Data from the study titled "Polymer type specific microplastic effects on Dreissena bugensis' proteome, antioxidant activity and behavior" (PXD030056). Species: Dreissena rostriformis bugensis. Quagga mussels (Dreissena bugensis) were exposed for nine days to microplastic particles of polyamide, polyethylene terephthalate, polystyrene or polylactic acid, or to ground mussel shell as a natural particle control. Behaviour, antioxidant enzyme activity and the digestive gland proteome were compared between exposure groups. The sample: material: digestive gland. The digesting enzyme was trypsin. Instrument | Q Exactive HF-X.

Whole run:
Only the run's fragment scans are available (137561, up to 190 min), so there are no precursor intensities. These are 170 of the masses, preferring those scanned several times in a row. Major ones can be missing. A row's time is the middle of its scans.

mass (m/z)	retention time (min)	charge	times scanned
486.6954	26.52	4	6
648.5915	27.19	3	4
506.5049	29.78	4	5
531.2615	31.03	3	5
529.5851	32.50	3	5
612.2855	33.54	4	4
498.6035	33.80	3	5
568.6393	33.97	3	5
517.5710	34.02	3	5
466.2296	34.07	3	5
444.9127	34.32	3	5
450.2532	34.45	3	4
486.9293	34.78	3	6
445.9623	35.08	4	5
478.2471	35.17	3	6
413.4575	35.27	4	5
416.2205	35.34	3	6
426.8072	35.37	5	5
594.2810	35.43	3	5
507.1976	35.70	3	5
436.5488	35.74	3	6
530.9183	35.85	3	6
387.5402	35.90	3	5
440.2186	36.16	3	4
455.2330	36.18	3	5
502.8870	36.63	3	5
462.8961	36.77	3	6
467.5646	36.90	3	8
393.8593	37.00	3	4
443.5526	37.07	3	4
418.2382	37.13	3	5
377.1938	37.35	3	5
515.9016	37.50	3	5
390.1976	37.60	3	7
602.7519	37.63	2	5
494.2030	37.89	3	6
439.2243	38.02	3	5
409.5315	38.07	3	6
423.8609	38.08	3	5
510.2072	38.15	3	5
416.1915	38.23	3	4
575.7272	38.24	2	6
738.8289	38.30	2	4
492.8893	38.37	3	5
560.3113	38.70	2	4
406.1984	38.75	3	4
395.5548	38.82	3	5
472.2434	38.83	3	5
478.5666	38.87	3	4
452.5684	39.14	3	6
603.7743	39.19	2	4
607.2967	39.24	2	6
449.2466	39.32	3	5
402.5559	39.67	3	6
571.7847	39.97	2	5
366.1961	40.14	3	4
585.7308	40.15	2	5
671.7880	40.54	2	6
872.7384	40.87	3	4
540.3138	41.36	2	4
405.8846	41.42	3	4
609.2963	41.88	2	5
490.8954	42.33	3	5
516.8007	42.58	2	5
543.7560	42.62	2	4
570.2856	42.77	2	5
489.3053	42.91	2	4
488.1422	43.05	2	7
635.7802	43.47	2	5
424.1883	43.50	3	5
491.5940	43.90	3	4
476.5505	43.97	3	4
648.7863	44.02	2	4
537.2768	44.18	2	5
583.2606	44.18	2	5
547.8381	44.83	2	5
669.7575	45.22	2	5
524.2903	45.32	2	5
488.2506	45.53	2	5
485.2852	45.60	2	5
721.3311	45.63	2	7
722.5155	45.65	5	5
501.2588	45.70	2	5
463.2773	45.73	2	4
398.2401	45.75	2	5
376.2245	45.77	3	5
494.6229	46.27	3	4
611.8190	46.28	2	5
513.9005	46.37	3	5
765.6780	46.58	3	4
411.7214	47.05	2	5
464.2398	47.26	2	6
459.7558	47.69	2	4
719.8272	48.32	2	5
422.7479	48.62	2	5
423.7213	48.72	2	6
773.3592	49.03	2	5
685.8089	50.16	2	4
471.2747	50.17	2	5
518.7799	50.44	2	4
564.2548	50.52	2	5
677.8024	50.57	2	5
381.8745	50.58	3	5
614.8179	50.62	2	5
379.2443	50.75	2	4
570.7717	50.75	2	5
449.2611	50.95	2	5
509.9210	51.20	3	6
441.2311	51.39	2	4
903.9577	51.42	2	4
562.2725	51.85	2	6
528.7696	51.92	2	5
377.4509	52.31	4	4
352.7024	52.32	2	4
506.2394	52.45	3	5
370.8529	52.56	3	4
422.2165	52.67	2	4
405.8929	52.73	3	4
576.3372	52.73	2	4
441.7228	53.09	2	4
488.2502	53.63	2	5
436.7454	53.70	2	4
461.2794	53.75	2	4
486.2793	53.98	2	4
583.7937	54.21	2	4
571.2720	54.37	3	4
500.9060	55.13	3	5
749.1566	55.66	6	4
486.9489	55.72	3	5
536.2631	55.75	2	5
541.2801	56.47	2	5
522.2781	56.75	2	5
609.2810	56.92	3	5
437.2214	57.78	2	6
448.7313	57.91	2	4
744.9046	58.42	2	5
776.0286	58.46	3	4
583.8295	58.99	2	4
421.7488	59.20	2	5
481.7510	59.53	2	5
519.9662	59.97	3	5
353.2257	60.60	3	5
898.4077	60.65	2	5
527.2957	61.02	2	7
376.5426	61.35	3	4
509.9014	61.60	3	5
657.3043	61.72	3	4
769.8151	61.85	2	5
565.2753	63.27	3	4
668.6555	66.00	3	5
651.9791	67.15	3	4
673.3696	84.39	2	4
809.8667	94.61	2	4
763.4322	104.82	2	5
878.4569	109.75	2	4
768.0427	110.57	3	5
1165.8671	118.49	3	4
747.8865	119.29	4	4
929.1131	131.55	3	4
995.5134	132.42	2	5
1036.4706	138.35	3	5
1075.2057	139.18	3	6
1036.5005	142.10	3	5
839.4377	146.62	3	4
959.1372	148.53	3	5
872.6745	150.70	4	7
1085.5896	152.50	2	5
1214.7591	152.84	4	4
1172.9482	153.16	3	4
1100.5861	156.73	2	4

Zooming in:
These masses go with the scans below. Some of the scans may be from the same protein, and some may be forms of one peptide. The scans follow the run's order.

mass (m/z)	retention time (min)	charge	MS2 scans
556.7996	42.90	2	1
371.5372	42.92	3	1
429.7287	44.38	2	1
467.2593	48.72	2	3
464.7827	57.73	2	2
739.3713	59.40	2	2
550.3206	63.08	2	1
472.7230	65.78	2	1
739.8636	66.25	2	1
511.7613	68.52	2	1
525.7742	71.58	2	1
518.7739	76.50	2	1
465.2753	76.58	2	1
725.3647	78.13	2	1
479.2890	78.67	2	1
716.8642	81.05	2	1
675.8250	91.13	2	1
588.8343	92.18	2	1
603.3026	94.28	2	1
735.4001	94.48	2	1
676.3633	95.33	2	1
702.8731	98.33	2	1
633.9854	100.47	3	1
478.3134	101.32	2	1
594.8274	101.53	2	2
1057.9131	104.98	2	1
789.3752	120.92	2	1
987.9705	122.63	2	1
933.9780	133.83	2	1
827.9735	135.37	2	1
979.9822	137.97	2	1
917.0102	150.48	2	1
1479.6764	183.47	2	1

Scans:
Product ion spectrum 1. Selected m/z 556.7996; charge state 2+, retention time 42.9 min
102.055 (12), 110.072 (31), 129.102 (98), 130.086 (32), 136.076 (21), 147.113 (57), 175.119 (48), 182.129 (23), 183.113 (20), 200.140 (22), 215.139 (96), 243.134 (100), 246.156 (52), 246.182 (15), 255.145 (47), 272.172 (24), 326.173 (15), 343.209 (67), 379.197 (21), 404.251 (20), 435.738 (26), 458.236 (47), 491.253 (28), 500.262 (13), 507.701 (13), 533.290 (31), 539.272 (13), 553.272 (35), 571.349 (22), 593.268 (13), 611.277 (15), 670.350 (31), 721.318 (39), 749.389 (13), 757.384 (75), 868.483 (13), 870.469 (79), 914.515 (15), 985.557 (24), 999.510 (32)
Interpreted peaks: y1 +K at 147.113 | y4 +GSL at 404.251 | y5 +E at 533.290 | y6 +H at 670.350 | y7 +S at 757.384 | y7++ at 379.197 | y8 +I at 870.469 | y8++ at 435.738 | y9 +E at 999.510 | y9++ at 500.262 | b2 +IE at 243.134 | y1-H2O at 129.102 | y1-NH3 at 130.086 | y9-H2O++ at 491.253 | a2 at 215.139 | imm E at 102.055 | imm H at 110.072
Assignment: IEISHEGSLK, very strong

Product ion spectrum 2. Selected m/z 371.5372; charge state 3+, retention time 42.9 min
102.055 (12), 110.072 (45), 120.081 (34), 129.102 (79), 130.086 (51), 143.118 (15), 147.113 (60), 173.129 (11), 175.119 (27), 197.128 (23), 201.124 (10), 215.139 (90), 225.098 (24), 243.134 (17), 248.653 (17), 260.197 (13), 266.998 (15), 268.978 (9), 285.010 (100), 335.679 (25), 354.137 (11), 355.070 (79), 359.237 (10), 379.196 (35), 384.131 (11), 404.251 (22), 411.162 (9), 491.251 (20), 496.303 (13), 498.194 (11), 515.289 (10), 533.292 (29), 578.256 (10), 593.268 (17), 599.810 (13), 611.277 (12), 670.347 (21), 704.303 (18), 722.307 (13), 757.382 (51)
The same neutral mass as scan 1, in a different charge state and at about the same time. The peaks in common include that scan's b2, y1, y4, y5, y6, y7 and y7++.
Interpreted peaks: y1 +K at 147.113 | y2 +L at 260.197 | y4 +GS at 404.251 | y5 +E at 533.292 | y6 +H at 670.347 | y6++ at 335.679 | y7 +S at 757.382 | y7++ at 379.196 | b2 +IE at 243.134 | y1-H2O at 129.102 | y1-NH3 at 130.086 | y9-H2O++ at 491.251 | a2 at 215.139 | int. IS-CO at 173.129 | int. IS at 201.124 | int. SH at 225.098 | int. SHEG at 411.162 | imm E at 102.055 | imm H at 110.072
Assignment: IEISHEGSLK, very strong

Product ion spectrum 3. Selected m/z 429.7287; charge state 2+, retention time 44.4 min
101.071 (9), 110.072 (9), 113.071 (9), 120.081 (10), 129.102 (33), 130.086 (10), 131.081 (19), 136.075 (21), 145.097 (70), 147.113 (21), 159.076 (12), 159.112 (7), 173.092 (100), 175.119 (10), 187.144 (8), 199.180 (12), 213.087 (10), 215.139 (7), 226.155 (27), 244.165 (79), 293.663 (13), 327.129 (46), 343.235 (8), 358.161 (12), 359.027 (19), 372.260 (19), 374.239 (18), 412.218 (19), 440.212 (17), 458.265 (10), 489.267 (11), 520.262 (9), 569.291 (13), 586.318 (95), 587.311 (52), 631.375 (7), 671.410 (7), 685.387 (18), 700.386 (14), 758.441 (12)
Interpreted peaks: y1 +K at 147.113 | y2 +P at 244.165 | y3 +V at 343.235 | y4 +D at 458.265 | y5 +E at 587.311 | y6 +I at 700.386 | b2 +GT at 159.076 | y1-H2O at 129.102 | y1-NH3 at 130.086 | y2-H2O at 226.155 | y5-H2O at 569.291 | a2 at 131.081 | int. IED at 358.161
Assignment: GTIEDVPK, strong

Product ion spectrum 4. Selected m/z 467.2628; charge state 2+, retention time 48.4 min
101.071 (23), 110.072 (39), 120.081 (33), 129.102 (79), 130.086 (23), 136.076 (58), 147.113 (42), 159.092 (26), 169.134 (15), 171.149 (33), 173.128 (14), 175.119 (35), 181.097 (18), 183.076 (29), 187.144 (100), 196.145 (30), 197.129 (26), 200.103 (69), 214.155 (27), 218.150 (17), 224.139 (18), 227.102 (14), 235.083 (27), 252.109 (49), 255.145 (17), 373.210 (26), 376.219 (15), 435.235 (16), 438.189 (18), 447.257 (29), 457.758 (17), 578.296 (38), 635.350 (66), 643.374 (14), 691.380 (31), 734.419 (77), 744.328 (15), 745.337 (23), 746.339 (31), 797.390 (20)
Interpreted peaks: y1 +R at 175.119 | y3 +YP at 435.235 | y5 +TV at 635.350 | y6 +V at 734.419 | b2 +AQ at 200.103 | y2-NH3 at 255.145 | b2-NH3 at 183.076 | imm Q at 101.071 | imm Y at 136.076
Assignment: AQVTVYPR, very strong

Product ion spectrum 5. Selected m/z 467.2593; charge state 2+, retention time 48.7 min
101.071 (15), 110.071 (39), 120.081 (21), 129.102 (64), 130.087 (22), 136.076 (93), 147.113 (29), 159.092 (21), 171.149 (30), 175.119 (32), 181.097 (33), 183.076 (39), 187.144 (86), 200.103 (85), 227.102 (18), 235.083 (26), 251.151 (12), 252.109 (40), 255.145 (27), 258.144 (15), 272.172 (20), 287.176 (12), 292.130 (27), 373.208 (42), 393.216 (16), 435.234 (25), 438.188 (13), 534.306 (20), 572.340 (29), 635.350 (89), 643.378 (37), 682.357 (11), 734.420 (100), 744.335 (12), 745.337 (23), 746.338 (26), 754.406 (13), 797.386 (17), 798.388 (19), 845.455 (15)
Same precursor as scan 4 and at about the same time. The peaks in common include scan 4's b2, y1, y3, y5 and y6.
Interpreted peaks: y1 +R at 175.119 | y2 +P at 272.172 | y3 +Y at 435.234 | y4 +V at 534.306 | y5 +T at 635.350 | y6 +V at 734.420 | b2 +AQ at 200.103 | y2-NH3 at 255.145 | y7-NH3 at 845.455 | b2-NH3 at 183.076 | imm Q at 101.071 | imm Y at 136.076
Assignment: AQVTVYPR, very strong

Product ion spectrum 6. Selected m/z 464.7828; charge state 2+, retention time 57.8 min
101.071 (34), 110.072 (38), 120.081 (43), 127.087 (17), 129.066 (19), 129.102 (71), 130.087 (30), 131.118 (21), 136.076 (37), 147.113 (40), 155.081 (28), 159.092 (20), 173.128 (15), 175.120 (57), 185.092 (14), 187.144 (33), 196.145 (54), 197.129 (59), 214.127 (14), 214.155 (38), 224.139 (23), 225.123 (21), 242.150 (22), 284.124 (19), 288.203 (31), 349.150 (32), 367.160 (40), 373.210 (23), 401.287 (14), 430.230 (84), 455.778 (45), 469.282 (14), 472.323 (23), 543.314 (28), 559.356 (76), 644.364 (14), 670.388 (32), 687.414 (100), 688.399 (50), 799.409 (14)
Interpreted peaks: y1 +R at 175.120 | y2 +L at 288.203 | y3 +I at 401.287 | y4 +A at 472.323 | y5 +S at 559.356 | y6 +Q at 687.414 | b2 +QI at 242.150 | y6-NH3 at 670.388 | b2-H2O at 224.139 | b2-NH3 at 225.123 | a1 at 101.071 | a2 at 214.155 | prec-H2O++ at 455.778
Assignment: QIQSAILR, very strong

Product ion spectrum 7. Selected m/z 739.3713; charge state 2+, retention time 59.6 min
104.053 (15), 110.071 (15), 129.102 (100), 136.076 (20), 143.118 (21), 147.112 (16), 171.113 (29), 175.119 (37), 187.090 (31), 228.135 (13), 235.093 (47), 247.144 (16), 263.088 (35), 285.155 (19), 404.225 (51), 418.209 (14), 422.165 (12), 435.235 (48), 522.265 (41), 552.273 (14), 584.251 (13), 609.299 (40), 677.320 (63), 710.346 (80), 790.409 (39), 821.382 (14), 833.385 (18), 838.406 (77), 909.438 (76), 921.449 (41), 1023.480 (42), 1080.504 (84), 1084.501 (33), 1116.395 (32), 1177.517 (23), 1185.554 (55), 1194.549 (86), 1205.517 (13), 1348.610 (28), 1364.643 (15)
Interpreted peaks: y1 +R at 175.119 | y3 +PY at 435.235 | y4 +S at 522.265 | y5 +S at 609.299 | y6 +T at 710.346 | y7 +Q at 838.406 | y8 +A at 909.438 | y9 +N at 1023.480 | y10 +G at 1080.504 | y11 +N at 1194.549 | y13 +GI at 1364.643 | b2 +IG at 171.113 | y3-NH3 at 418.209 | y7-NH3 at 821.382 | y11-NH3 at 1177.517 | b6-NH3 at 552.273 | a2 at 143.118 | int. IN at 228.135 | int. GIN at 285.155 | imm Y at 136.076
Assignment: IGINGNAQTSSPYR, very strong

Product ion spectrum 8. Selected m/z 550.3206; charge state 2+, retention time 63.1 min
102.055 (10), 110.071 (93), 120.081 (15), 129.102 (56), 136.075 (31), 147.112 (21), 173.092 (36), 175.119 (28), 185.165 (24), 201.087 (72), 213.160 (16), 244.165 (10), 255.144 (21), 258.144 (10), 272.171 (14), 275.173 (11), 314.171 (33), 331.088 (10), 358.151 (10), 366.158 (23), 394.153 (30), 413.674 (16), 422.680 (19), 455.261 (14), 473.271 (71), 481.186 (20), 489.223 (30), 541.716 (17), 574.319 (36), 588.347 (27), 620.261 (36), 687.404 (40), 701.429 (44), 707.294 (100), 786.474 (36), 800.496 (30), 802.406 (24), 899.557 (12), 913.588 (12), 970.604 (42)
Interpreted peaks: y1 +K at 147.112 | y2 +Q at 275.173 | y4 +PT at 473.271 | y5 +T at 574.319 | y6 +L at 687.404 | y7 +V at 786.474 | y8 +I at 899.557 | b2 +AE at 201.087 | b3 +I at 314.171 | y1-H2O at 129.102 | y2-NH3 at 258.144 | y4-H2O at 455.261 | a2 at 173.092 | imm E at 102.055
Assignment: AEIVLTPTQK, very strong

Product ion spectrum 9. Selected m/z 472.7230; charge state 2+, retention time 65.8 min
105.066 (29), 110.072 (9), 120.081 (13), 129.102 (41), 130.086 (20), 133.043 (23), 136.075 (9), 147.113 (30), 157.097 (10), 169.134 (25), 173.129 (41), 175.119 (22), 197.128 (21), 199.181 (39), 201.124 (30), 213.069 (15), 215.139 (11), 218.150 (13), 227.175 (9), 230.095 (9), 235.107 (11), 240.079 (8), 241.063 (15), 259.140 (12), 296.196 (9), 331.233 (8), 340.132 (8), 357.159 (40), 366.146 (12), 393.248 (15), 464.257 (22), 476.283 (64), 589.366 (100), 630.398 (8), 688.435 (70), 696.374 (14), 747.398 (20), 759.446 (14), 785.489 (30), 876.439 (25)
Interpreted peaks: y1 +K at 147.113 | y2 +A at 218.150 | y3 +L at 331.233 | y6 +SFM at 696.374 | y1-H2O at 129.102 | y1-NH3 at 130.086 | y2-NH3 at 201.124 | imm F at 120.081 | imm C(cam) at 133.043
Assignment: SC[+57.0215]SFMLAK selected as M+1, moderate

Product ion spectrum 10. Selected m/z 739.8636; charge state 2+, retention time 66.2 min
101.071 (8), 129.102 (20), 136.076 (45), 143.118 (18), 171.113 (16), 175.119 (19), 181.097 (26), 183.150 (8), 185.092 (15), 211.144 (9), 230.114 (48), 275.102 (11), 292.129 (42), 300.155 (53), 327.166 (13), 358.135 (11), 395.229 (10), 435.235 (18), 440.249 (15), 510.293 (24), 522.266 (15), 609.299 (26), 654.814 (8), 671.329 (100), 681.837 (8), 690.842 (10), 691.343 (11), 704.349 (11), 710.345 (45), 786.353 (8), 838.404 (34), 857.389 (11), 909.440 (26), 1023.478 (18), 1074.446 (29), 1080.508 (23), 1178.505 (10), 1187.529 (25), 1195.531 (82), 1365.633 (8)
Against scan 7, this peptide measures about 0.98 Da heavier. The peaks in common include that scan's y3, y4, y5, y6, y7, y8, y9 and y10. Shifted by that mass: that scan's y11 to 1195.531, y13 to 1365.633.
Interpreted peaks: y1 +R at 175.119 | y3 +PY at 435.235 | y4 +S at 522.266 | y5 +S at 609.299 | y6 +T at 710.345 | y7 +Q at 838.404 | y8 +A at 909.440 | y9 +N at 1023.478 | y10 +G at 1080.508 | y11 +N[+0.9840] at 1195.531 | y12++ +I at 654.814 | y13 +G at 1365.633 | b2 +IG at 171.113 | y11-NH3 at 1178.505 | a2 at 143.118 | int. SP at 185.092 | int. QT at 230.114 | int. N[+0.9840]GNA at 358.135 | imm Q at 101.071 | imm Y at 136.076
Assignment: IGIN[+0.9840]GNAQTSSPYR, very strong

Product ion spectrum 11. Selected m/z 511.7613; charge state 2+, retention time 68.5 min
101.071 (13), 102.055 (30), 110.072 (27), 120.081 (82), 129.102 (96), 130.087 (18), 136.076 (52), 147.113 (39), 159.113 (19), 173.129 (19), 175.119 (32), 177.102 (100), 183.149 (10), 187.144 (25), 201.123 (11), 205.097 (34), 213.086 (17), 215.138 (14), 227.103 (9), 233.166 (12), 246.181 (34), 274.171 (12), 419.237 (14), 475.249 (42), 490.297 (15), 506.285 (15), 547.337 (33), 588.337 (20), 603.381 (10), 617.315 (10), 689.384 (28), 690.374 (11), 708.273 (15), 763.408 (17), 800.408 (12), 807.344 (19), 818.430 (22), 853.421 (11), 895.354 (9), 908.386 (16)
Interpreted peaks: y1 +K at 147.113 | y2 +V at 246.181 | y5 +GGD at 475.249 | y6 +L at 588.337 | y7 +T at 689.384 | y8 +E at 818.430 | b2 +GF at 205.097 | y1-H2O at 129.102 | y1-NH3 at 130.087 | y8-H2O at 800.408 | a2 at 177.102 | int. TL-CO at 187.144 | int. TL at 215.138 | imm E at 102.055 | imm F at 120.081
Assignment: GFETLGGDVK, very strong

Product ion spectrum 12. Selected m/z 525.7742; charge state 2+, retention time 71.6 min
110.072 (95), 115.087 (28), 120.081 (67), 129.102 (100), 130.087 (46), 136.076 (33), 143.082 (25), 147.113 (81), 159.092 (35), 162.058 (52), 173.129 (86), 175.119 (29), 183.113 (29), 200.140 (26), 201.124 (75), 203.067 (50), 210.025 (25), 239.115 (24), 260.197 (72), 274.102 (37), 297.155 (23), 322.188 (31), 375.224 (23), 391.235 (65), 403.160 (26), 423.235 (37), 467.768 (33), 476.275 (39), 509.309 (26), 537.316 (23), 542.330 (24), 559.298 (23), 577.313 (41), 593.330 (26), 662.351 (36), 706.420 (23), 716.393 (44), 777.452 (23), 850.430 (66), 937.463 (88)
Interpreted peaks: y1 +K at 147.113 | y3 +PF at 391.235 | y5 +TT at 593.330 | y6 +I at 706.420 | y7 +A at 777.452 | b2 +SD at 203.067 | b3 +A at 274.102 | y1-H2O at 129.102 | y1-NH3 at 130.087 | imm F at 120.081
Assignment: SDAAITTPFK, very strong

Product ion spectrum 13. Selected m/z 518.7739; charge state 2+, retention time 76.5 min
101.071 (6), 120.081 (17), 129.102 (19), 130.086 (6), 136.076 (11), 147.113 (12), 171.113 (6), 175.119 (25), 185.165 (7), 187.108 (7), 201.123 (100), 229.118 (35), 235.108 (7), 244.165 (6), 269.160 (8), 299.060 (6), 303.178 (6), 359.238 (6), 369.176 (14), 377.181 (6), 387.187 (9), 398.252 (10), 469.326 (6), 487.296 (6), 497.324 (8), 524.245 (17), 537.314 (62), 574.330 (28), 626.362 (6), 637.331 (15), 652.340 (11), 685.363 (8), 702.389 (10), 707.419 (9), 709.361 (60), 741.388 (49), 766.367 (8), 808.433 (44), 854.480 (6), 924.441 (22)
Interpreted peaks: y1 +R at 175.119 | y5 at 652.340 | y6 +G at 709.361 | y7 +V at 808.433 | b2 +DI at 229.118 | a2 at 201.123 | imm Y at 136.076
Assignment: DIVGSYNIR, very strong
Likely interfering peptide: RLQVEDLQSQLAR [z=3] - y3 at 359.238 | b3 at 398.252 | y4 at 487.296 | y5 at 574.330 | b5 at 626.362 | y6 at 702.389 | b6 at 741.388

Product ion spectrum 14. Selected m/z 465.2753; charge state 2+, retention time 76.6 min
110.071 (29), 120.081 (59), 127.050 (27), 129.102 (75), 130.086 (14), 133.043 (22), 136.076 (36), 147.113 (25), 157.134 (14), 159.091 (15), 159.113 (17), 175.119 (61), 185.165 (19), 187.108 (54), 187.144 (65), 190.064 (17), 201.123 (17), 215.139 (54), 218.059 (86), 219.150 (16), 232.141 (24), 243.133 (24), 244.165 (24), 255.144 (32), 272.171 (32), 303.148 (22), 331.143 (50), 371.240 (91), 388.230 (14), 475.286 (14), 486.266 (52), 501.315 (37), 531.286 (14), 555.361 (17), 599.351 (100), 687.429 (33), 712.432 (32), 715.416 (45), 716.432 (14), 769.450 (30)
Interpreted peaks: y1 +R at 175.119 | y2 +G at 232.141 | y5 +LAD at 531.286 | y7 +AI at 715.416 | b2 +TL at 215.139 | a2 at 187.144
Assignment: TLAILADGR, weak

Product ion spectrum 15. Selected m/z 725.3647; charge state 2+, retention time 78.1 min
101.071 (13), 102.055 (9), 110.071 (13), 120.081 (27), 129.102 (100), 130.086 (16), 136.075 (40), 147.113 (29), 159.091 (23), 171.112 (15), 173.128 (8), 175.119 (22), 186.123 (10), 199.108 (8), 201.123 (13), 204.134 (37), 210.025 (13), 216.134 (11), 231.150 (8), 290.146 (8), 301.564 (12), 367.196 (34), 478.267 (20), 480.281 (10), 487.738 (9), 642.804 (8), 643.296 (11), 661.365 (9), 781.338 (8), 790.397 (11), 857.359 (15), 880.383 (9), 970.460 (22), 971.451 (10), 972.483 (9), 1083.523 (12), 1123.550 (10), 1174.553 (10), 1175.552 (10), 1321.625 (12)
Interpreted peaks: none made
Assignment: unidentified

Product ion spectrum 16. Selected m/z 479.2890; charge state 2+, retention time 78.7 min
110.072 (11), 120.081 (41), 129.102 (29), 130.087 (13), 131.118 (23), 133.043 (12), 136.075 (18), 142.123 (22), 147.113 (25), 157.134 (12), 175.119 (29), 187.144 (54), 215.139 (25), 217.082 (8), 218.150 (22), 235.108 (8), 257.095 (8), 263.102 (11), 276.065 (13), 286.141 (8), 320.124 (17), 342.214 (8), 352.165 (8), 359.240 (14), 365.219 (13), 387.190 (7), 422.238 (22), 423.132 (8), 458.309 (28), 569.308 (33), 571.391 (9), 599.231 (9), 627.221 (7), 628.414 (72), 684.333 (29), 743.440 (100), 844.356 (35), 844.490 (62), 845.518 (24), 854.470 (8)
Interpreted peaks: y1 +R at 175.119 | y3 +AL at 359.240 | y4 +V at 458.309 | y5 +L at 571.391 | y6 +G at 628.414 | y7 +D at 743.440 | y8 +T at 844.490 | b2 +IT at 215.139 | b4 +DG at 387.190 | y3-NH3 at 342.214 | a2 at 187.144 | int. TD at 217.082 | int. DGL at 286.141
Assignment: ITDGLVALR, very strong

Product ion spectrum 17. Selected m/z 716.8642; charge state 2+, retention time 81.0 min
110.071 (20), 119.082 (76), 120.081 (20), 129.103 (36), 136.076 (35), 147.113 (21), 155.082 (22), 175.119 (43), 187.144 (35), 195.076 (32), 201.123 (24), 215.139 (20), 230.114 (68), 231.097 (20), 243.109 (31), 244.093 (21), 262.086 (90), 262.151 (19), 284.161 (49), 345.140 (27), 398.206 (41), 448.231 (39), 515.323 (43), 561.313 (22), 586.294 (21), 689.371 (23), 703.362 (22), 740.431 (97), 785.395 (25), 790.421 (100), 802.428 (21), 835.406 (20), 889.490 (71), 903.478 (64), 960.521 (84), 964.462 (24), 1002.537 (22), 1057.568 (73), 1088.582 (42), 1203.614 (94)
Interpreted peaks: y1 +R at 175.119 | y2 +S at 262.151 | y3 +W at 448.231 | y4 +I at 561.313 | y5 +Q at 689.371 | y6 +T at 790.421 | y7 +V at 889.490 | y8 +A at 960.521 | y9 +Q at 1088.582 | y10 +D at 1203.614 | b2 +TQ at 230.114 | b3 +D at 345.140
Assignment: TQDQAVTQIWSR, very strong

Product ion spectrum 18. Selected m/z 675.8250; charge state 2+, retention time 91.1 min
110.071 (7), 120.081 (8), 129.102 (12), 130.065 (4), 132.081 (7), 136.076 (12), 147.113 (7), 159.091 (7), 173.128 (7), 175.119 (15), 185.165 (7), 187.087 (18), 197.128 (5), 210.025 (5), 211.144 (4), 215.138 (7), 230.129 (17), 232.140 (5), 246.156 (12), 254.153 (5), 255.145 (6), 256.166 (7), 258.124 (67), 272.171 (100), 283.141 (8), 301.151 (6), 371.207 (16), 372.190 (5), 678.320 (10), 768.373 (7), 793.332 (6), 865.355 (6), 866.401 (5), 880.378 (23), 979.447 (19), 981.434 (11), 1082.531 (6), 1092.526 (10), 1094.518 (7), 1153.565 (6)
Interpreted peaks: y1 +R at 175.119 | y2 +P at 272.171 | y5 +YQD at 678.320 | y7 +SD at 880.378 | y8 +V at 979.447 | y9 +L at 1092.526 | b2 +AW at 258.124 | b3 +L at 371.207 | y2-NH3 at 255.145 | a2 at 230.129 | imm Y at 136.076 | imm W at 159.091
Assignment: AWLVSDYQDPR selected as M+1, very strong

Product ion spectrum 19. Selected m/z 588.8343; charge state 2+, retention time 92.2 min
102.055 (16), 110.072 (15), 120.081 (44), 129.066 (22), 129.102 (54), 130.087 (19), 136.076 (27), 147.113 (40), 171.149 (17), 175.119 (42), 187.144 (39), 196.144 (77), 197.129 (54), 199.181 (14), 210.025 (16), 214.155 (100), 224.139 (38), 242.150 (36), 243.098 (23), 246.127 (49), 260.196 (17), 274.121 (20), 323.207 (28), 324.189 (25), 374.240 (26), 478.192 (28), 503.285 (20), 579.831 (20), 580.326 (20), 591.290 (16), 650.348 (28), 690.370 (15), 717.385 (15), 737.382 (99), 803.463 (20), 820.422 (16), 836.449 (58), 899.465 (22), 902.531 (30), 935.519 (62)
Interpreted peaks: y1 +K at 147.113 | y2 +I at 260.196 | y3 +N at 374.240 | y4 +E at 503.285 | y5 +F at 650.348 | y6 +S at 737.382 | y7 +V at 836.449 | y8 +V at 935.519 | b2 +QI at 242.150 | y1-H2O at 129.102 | y1-NH3 at 130.087 | b2-H2O at 224.139 | b3-H2O at 323.207 | b3-NH3 at 324.189 | b8-H2O at 899.465 | a2 at 214.155 | prec-H2O++ at 579.831 | prec-NH3++ at 580.326 | int. SFEN at 478.192 | imm E at 102.055 | imm F at 120.081
Assignment: QIVVSFENIK, very strong

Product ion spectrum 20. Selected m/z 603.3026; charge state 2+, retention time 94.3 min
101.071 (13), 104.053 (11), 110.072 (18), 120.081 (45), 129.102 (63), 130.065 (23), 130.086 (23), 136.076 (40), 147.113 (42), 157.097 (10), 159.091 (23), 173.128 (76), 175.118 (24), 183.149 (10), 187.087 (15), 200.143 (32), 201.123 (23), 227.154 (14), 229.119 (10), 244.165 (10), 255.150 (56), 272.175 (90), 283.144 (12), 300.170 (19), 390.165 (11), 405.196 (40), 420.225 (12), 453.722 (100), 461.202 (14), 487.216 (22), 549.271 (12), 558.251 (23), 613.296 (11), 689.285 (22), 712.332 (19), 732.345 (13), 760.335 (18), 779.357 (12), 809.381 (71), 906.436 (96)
Interpreted peaks: y1 +K at 147.113 | y4 +AMA at 420.225 | y5 +E at 549.271 | y6 +Y at 712.332 | y7 +P at 809.381 | y7++ at 405.196 | y8 +P at 906.436 | y8++ at 453.722 | b2 +WL at 300.170 | y1-H2O at 129.102 | y1-NH3 at 130.086 | y2-NH3 at 201.123 | a2 at 272.175 | int. PYE at 390.165 | int. PYEA at 461.202 | int. PPYE at 487.216 | int. PPYEA at 558.251 | imm M at 104.053 | imm Y at 136.076 | imm W at 159.091
Assignment: WLPPYEAMAK, very strong

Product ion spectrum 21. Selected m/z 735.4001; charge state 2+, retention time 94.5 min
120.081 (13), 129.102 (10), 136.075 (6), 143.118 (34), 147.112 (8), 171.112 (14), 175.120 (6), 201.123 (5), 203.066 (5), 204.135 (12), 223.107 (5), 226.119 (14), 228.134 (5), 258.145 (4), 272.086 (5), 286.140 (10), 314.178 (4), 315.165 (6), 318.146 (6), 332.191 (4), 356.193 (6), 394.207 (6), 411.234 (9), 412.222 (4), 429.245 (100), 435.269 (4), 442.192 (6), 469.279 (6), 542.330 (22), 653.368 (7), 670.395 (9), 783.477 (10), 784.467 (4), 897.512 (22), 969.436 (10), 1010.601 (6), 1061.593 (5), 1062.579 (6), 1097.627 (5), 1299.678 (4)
Interpreted peaks: y1 +K at 147.112 | y2 +G at 204.135 | y3 +Q at 332.191 | y4 +P at 429.245 | y5 +L at 542.330 | y6 +Q at 670.395 | y7 +L at 783.477 | y8 +N at 897.512 | y9 +I at 1010.601 | y10 +S at 1097.627 | y12 +DS at 1299.678 | b2 +GI at 171.112 | b3 +D at 286.140 | y1-H2O at 129.102 | y3-NH3 at 315.165 | y4-H2O at 411.234 | y4-NH3 at 412.222 | y6-NH3 at 653.368 | b5-H2O at 442.192 | a2 at 143.118 | a3 at 258.145 | int. SI at 201.123 | int. DS at 203.066 | int. PQ at 226.119 | int. IN at 228.134 | int. NLQ at 356.193 | int. INLQ at 469.279
Assignment: GIDSSINLQLPQGK, very strong

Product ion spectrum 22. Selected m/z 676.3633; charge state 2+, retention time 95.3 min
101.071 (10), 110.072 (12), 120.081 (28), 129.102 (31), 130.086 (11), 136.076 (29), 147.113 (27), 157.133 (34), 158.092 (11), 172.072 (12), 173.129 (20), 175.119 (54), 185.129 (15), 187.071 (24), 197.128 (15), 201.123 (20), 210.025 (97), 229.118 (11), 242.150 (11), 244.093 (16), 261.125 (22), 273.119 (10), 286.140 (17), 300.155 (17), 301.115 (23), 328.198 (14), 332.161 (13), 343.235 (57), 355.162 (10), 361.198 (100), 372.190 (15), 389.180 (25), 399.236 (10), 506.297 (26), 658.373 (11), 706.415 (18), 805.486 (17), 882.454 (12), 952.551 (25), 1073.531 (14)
Interpreted peaks: y1 +K at 147.113 | y3 +PV at 343.235 | y4 +Y at 506.297 | y6 +TV at 706.415 | y7 +V at 805.486 | y8 +F at 952.551 | b3 +GGG at 172.072 | b4 +E at 301.115 | y1-H2O at 129.102 | y1-NH3 at 130.086 | a4 at 273.119 | int. GGE at 244.093 | int. GEV at 286.140 | imm F at 120.081 | imm Y at 136.076
Assignment: GGGEVFVTVYPVK, very strong

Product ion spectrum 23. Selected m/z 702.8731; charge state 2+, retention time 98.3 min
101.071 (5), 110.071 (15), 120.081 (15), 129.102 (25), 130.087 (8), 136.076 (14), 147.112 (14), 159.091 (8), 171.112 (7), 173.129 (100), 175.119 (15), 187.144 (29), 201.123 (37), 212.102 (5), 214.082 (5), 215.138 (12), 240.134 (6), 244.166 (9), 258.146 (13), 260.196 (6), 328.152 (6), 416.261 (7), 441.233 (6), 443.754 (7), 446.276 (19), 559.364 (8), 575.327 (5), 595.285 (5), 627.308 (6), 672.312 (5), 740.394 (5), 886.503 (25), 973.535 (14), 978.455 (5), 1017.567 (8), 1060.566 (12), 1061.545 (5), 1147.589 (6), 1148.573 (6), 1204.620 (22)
Interpreted peaks: y1 +K at 147.112 | y2 +I at 260.196 | y3 +W at 446.276 | y4 +I at 559.364 | y7 +PTE at 886.503 | y7++ at 443.754 | y8 +S at 973.535 | y9 +S at 1060.566 | y10 +S at 1147.589 | y11 +G at 1204.620 | b2 +SL at 201.123 | b3 +G at 258.146 | y1-H2O at 129.102 | y1-NH3 at 130.087 | b3-H2O at 240.134 | a2 at 173.129 | int. LG at 171.112 | int. PTE at 328.152 | int. PTEI at 441.233 | int. PTEIWI at 740.394 | imm W at 159.091
Assignment: SLGSSSPTEIWIK, very strong

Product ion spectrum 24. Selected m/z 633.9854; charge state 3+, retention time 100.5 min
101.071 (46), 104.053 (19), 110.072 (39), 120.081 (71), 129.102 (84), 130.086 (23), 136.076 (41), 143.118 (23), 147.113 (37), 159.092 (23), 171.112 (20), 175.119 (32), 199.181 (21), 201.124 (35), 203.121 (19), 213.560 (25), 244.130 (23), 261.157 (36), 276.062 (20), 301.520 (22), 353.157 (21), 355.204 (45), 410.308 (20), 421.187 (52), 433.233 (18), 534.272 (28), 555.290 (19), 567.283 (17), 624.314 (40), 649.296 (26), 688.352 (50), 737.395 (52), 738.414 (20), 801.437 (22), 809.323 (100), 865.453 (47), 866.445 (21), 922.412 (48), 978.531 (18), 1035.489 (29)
Interpreted peaks: y1 +K at 147.113 | y3 +GG at 261.157 | y4 +C[+57.0215] at 421.187 | y5 +I at 534.272 | y6 +D at 649.296 | y7 +C[+57.0215] at 809.323 | y8 +I at 922.412 | y9 +L at 1035.489 | b3 +SQH at 353.157 | b5 +LT at 567.283 | b6 +G at 624.314 | b7 +I at 737.395 | b8 +Q at 865.453 | b8++ at 433.233 | b9 +L at 978.531 | y1-H2O at 129.102 | y1-NH3 at 130.086 | y3-NH3 at 244.130 | int. GI-CO at 143.118 | int. GI at 171.112 | imm Q at 101.071 | imm H at 110.072
Assignment: SQHLTGIQLIC[+57.0215]DIC[+57.0215]GGK, very strong

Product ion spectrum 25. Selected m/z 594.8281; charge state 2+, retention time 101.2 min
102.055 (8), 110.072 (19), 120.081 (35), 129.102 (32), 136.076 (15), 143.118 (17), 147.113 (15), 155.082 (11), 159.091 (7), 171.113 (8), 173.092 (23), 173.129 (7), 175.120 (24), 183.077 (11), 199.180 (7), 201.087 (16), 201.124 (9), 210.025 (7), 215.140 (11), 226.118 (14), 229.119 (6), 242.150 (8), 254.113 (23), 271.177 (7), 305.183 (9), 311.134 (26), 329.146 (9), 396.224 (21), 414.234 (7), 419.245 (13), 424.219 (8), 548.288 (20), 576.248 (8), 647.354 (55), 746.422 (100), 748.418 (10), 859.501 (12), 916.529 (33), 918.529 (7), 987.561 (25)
Interpreted peaks: none made
Assignment: none found

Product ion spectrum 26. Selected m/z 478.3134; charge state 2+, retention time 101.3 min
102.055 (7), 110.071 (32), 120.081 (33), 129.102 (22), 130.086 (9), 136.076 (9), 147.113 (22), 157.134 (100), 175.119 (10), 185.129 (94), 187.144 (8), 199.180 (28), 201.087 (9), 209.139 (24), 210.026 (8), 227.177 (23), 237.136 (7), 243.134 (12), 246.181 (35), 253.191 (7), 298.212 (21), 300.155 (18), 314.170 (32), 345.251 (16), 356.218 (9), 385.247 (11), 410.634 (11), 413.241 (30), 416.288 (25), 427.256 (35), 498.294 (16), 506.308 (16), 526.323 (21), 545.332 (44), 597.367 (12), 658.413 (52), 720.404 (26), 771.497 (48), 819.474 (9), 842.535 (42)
Interpreted peaks: y1 +K at 147.113 | y2 +V at 246.181 | y6 at 658.413 | y8 +LA at 842.535 | b2 +LL at 227.177 | b3 +A at 298.212 | b4 +D at 413.241 | b5 +L at 526.323 | b6 +A at 597.367 | y1-H2O at 129.102 | y1-NH3 at 130.086 | a2 at 199.180 | a4 at 385.247 | int. LAD at 300.155
Assignment: LLADLALVK, very strong

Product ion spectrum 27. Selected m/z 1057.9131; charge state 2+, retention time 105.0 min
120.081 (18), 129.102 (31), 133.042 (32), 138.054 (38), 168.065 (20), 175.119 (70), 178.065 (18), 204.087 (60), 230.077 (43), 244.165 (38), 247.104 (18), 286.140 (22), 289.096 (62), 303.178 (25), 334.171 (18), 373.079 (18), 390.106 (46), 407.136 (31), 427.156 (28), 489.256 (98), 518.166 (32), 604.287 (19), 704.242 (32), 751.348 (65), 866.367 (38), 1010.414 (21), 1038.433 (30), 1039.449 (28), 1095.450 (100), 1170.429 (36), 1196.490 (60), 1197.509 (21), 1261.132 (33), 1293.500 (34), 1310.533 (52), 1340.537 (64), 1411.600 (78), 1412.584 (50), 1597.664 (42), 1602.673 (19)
Interpreted peaks: y1 +R at 175.119 | y2 +Q at 303.178 | y3 +W at 489.256 | y4 +D at 604.287 | y5 +F at 751.348 | y6 +D at 866.367 | y8 +GD at 1038.433 | y9 +G at 1095.450 | y10 +T at 1196.490 | y11 +N at 1310.533 | y12 +T at 1411.600 | y13 +W at 1597.664 | b2 +DN at 230.077 | b3 +C[+57.0215] at 390.106 | b4 +Q at 518.166 | b5 +W at 704.242 | y11-NH3 at 1293.500 | b3-NH3 at 373.079 | int. C[+57.0215]Q at 289.096 | imm F at 120.081 | imm C(cam) at 133.042
Assignment: DNC[+57.0215]QWTNTGGDDFDWQR, very strong

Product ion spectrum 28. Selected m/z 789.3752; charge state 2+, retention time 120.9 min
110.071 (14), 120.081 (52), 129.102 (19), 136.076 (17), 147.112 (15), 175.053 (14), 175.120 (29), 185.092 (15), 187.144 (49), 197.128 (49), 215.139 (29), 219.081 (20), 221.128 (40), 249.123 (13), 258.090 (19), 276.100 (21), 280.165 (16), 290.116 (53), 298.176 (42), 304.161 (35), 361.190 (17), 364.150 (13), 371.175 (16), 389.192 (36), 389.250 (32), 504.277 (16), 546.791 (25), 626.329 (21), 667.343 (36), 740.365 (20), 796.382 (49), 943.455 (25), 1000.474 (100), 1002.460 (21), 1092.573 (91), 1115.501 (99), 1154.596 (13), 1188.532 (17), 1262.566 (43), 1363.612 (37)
Interpreted peaks: y1 +R at 175.120 | y3 +LT at 389.250 | y4 +D at 504.277 | y5 +Y at 667.343 | y6 +E at 796.382 | y7 +F at 943.455 | y8 +G at 1000.474 | y9 +D at 1115.501 | y10 +F at 1262.566 | y11 +T at 1363.612 | b2 +IT at 215.139 | b2-H2O at 197.128 | b3-H2O at 298.176 | a2 at 187.144 | int. TF-CO at 221.128 | int. TF at 249.123 | int. TFD at 364.150 | imm F at 120.081 | imm Y at 136.076
Assignment: ITTFDGFEYDLTR, very strong

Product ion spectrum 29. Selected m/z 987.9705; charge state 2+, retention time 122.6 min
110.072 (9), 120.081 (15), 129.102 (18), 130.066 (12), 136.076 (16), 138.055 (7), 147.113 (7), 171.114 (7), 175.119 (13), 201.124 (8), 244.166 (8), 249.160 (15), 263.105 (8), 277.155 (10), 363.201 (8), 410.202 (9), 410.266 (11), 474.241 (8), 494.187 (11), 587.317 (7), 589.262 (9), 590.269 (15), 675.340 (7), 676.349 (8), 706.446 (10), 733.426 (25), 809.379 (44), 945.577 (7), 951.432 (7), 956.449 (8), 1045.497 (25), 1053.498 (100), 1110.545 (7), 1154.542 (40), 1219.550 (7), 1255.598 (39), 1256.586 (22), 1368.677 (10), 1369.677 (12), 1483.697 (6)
Interpreted peaks: y1 +R at 175.119 | y3 +ST at 363.201 | y7 at 809.379 | y8 +F at 956.449 | y9 +P at 1053.498 | y10 +T at 1154.542 | y11 +T at 1255.598 | y12 +L at 1368.677 | b2 +LS at 201.124 | b14 at 1483.697 | b5-H2O at 474.241 | b6-H2O at 589.262 | int. FD at 263.105 | imm F at 120.081 | y12 iso1 at 1369.677
Assignment: LSGSFDLTTPFP[+15.9949]GFESTR, moderate

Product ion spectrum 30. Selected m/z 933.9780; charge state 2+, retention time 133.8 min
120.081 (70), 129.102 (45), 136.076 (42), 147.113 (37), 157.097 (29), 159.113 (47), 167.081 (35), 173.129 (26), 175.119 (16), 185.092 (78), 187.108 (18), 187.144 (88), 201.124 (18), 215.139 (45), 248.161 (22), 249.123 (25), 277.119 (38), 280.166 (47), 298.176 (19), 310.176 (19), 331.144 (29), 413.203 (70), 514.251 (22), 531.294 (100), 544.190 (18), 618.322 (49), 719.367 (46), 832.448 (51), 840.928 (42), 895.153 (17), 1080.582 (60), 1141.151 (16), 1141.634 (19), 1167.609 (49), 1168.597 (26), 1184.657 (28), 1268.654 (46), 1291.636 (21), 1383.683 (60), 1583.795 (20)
Interpreted peaks: y1 +K at 147.113 | y2 +T at 248.161 | y4 +PW at 531.294 | y5 +S at 618.322 | y6 +T at 719.367 | y7 +L at 832.448 | y9 +FT at 1080.582 | y10 +S at 1167.609 | y11 +T at 1268.654 | y12 +D at 1383.683 | y14 +SI at 1583.795 | y15++ +P at 840.928 | b2 +SV at 187.108 | y1-H2O at 129.102 | a2 at 159.113 | int. PS-CO at 157.097 | int. PS-H2O at 167.081 | int. SI-CO at 173.129 | int. PS at 185.092 | int. TL-CO at 187.144 | int. SI at 201.124 | int. TL at 215.139 | int. FT at 249.123 | int. PSI-H2O at 280.166 | int. PSI at 298.176 | int. PSID at 413.203 | int. PSIDT at 514.251 | imm F at 120.081
Assignment: SVPSIDTSFTLTSPWTK, very strong

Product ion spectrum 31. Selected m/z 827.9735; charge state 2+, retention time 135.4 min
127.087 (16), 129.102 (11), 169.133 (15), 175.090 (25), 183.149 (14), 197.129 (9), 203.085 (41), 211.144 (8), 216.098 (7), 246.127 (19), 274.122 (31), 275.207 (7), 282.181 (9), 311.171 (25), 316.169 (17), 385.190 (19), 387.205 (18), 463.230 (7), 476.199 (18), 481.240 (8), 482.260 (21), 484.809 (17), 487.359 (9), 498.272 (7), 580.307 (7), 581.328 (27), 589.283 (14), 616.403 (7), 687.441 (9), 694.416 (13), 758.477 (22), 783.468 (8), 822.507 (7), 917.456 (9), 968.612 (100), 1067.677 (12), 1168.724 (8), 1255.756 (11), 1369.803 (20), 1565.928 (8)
Interpreted peaks: y6 at 616.403 | y1-H2O at 129.102 | b5-H2O at 580.307
Assignment: IELQNNLDVLAATLK, weak

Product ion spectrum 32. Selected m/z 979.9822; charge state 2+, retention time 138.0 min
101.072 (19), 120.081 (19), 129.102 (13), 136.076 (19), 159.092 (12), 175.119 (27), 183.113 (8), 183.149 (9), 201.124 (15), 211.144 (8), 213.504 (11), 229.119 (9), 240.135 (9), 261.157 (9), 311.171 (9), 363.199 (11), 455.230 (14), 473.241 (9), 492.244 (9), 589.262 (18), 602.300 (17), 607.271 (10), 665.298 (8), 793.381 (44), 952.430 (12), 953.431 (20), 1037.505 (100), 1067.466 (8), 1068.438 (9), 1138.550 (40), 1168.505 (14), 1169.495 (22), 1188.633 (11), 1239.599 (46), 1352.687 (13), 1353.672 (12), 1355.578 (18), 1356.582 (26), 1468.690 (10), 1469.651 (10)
Interpreted peaks: y1 +R at 175.119 | y3 +ST at 363.199 | y7 at 793.381 | y9 +PF at 1037.505 | y10 +T at 1138.550 | y11 +T at 1239.599 | y12 +L at 1352.687 | b2 +LS at 201.124 | b5 +GSF at 492.244 | b6 +D at 607.271 | b2-H2O at 183.113 | b3-H2O at 240.135 | b6-H2O at 589.262 | int. DL at 229.119 | imm F at 120.081
Assignment: LSGSFDLTTPFPGFESTR, very strong

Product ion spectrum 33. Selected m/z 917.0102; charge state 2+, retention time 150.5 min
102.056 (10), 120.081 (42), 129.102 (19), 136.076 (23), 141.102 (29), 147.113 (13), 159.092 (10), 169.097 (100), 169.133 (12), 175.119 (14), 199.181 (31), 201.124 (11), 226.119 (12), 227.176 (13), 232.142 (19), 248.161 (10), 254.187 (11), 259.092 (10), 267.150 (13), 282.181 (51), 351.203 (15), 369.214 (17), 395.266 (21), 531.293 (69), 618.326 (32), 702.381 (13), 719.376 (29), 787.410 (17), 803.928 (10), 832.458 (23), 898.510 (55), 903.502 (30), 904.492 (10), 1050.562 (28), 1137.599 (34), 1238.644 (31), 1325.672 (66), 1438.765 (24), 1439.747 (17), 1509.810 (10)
Interpreted peaks: y1 +K at 147.113 | y2 +T at 248.161 | y4 +PW at 531.293 | y5 +S at 618.326 | y6 +T at 719.376 | y7 +L at 832.458 | y8 +A at 903.502 | y9 +F at 1050.562 | y10 +S at 1137.599 | y11 +T at 1238.644 | y12 +S at 1325.672 | y13 +I at 1438.765 | y14 +A at 1509.810 | y15++ +P at 803.928 | b2 +LL at 227.176 | b4 +PA at 395.266 | y1-H2O at 129.102 | a2 at 199.181 | int. PA-CO at 141.102 | int. PA at 169.097 | int. IS at 201.124 | int. LPA at 282.181 | int. PAIS at 369.214 | imm F at 120.081 | imm W at 159.092
Assignment: LLPAISTSFALTSPWTK, very strong

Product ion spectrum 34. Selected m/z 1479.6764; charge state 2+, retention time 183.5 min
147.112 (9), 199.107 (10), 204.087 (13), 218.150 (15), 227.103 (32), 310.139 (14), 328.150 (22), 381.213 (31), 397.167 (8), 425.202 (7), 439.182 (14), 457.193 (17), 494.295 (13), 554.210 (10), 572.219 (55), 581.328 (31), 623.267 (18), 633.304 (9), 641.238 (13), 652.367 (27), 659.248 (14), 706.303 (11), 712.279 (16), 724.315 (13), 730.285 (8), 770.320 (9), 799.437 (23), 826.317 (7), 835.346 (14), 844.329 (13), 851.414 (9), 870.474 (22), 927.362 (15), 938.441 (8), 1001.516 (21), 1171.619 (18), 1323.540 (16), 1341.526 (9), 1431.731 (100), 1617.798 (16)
Interpreted peaks: none made
Assignment: none found

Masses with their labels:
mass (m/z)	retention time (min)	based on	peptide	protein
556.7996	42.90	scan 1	IEISHEGSLK	VWFD domain-containing protein (A0A9D3YFR2)
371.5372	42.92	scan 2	IEISHEGSLK	VWFD domain-containing protein (A0A9D3YFR2)
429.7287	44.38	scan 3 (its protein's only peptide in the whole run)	GTIEDVPK	Uncharacterized protein (A0A9D4N0C4) (rests on one peptide)
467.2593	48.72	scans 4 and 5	AQVTVYPR	MAM domain-containing protein (A0A9D4N5P9)
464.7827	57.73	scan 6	QIQSAILR	VWFD domain-containing protein (A0A9D3YFR2)
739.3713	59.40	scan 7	IGINGNAQTSSPYR	VWFD domain-containing protein (A0A9D3YFR2)
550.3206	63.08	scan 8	AEIVLTPTQK	VWFD domain-containing protein (A0A9D3YFR2)
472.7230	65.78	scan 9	SC[+57.0215]SFMLAK selected as M+1 (uncertain)	VWFD domain-containing protein (A0A9D3YFR2), if the peptide is right
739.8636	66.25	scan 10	IGIN[+0.9840]GNAQTSSPYR	VWFD domain-containing protein (A0A9D3YFR2)
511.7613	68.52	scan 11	GFETLGGDVK	VWFD domain-containing protein (A0A9D3YFR2)
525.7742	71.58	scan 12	SDAAITTPFK	a variant or close relative of VWFD domain-containing protein (A0A9D3YFR2)
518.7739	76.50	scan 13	DIVGSYNIR	VWFD domain-containing protein (A0A9D3YFR2)
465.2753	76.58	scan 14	TLAILADGR (uncertain)	VWFD domain-containing protein (A0A9D3YFR2), if the peptide is right
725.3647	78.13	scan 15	unknown	-
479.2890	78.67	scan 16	ITDGLVALR	VWFD domain-containing protein (A0A9D3YFR2)
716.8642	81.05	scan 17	TQDQAVTQIWSR	MAM domain-containing protein (A0A9D4N5P9)
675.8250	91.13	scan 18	AWLVSDYQDPR selected as M+1	MAM domain-containing protein (A0A9D4N5P9)
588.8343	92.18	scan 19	QIVVSFENIK	VWFD domain-containing protein (A0A9D3YFR2)
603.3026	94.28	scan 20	WLPPYEAMAK	VWFD domain-containing protein (A0A9D3YFR2)
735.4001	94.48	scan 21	GIDSSINLQLPQGK	VWFD domain-containing protein (A0A9D3YFR2)
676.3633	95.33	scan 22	GGGEVFVTVYPVK	RNA 3'-terminal phosphate cyclase (A0A9D4BHK9)
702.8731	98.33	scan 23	SLGSSSPTEIWIK	MAM domain-containing protein (A0A9D4N5P9)
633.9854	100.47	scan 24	SQHLTGIQLIC[+57.0215]DIC[+57.0215]GGK	RNA 3'-terminal phosphate cyclase (A0A9D4BHK9)
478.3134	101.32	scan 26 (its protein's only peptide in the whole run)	LLADLALVK	Alpha-macroglobulin receptor-binding domain-containing protein (A0A9D4EEW2) (rests on one peptide)
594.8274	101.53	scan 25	unknown	-
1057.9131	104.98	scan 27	DNC[+57.0215]QWTNTGGDDFDWQR	MAM domain-containing protein (A0A9D4N5P9)
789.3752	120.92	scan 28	ITTFDGFEYDLTR	VWFD domain-containing protein (A0A9D3YFR2)
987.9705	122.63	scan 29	LSGSFDLTTPFP[+15.9949]GFESTR (uncertain)	VWFD domain-containing protein (A0A9D3YFR2), if the peptide is right
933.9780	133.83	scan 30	SVPSIDTSFTLTSPWTK	VWFD domain-containing protein (A0A9D3YFR2)
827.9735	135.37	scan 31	IELQNNLDVLAATLK (uncertain)	VWFD domain-containing protein (A0A9D3YFR2), if the peptide is right
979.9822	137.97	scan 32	LSGSFDLTTPFPGFESTR	VWFD domain-containing protein (A0A9D3YFR2)
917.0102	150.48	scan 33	LLPAISTSFALTSPWTK	VWFD domain-containing protein (A0A9D3YFR2)
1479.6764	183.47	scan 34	unknown	-

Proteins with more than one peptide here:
- Scans 1, 2, 6, 7, 8, 10, 11, 12, 13, 16, 19, 20, 21, 28, 30, 32 and 33: 15 peptides of VWFD domain-containing protein (DPMN_085264, A0A9D3YFR2, Dreissena polymorpha) or of its close relatives. Scans 9, 14, 29 and 31 may belong here too.
- Scans 4, 5, 17, 18, 23 and 27: 5 peptides of MAM domain-containing protein (DPMN_011738, A0A9D4N5P9, Dreissena polymorpha). These scans cover residues 259-270, 803-815, 826-833, 877-893 and 934-944 of its 1254 residues.
- Scans 22 and 24: 2 peptides of RNA 3'-terminal phosphate cyclase (DPMN_082744, A0A9D4BHK9, Dreissena polymorpha). These scans cover residues 89-105 and 203-215 of its 398 residues.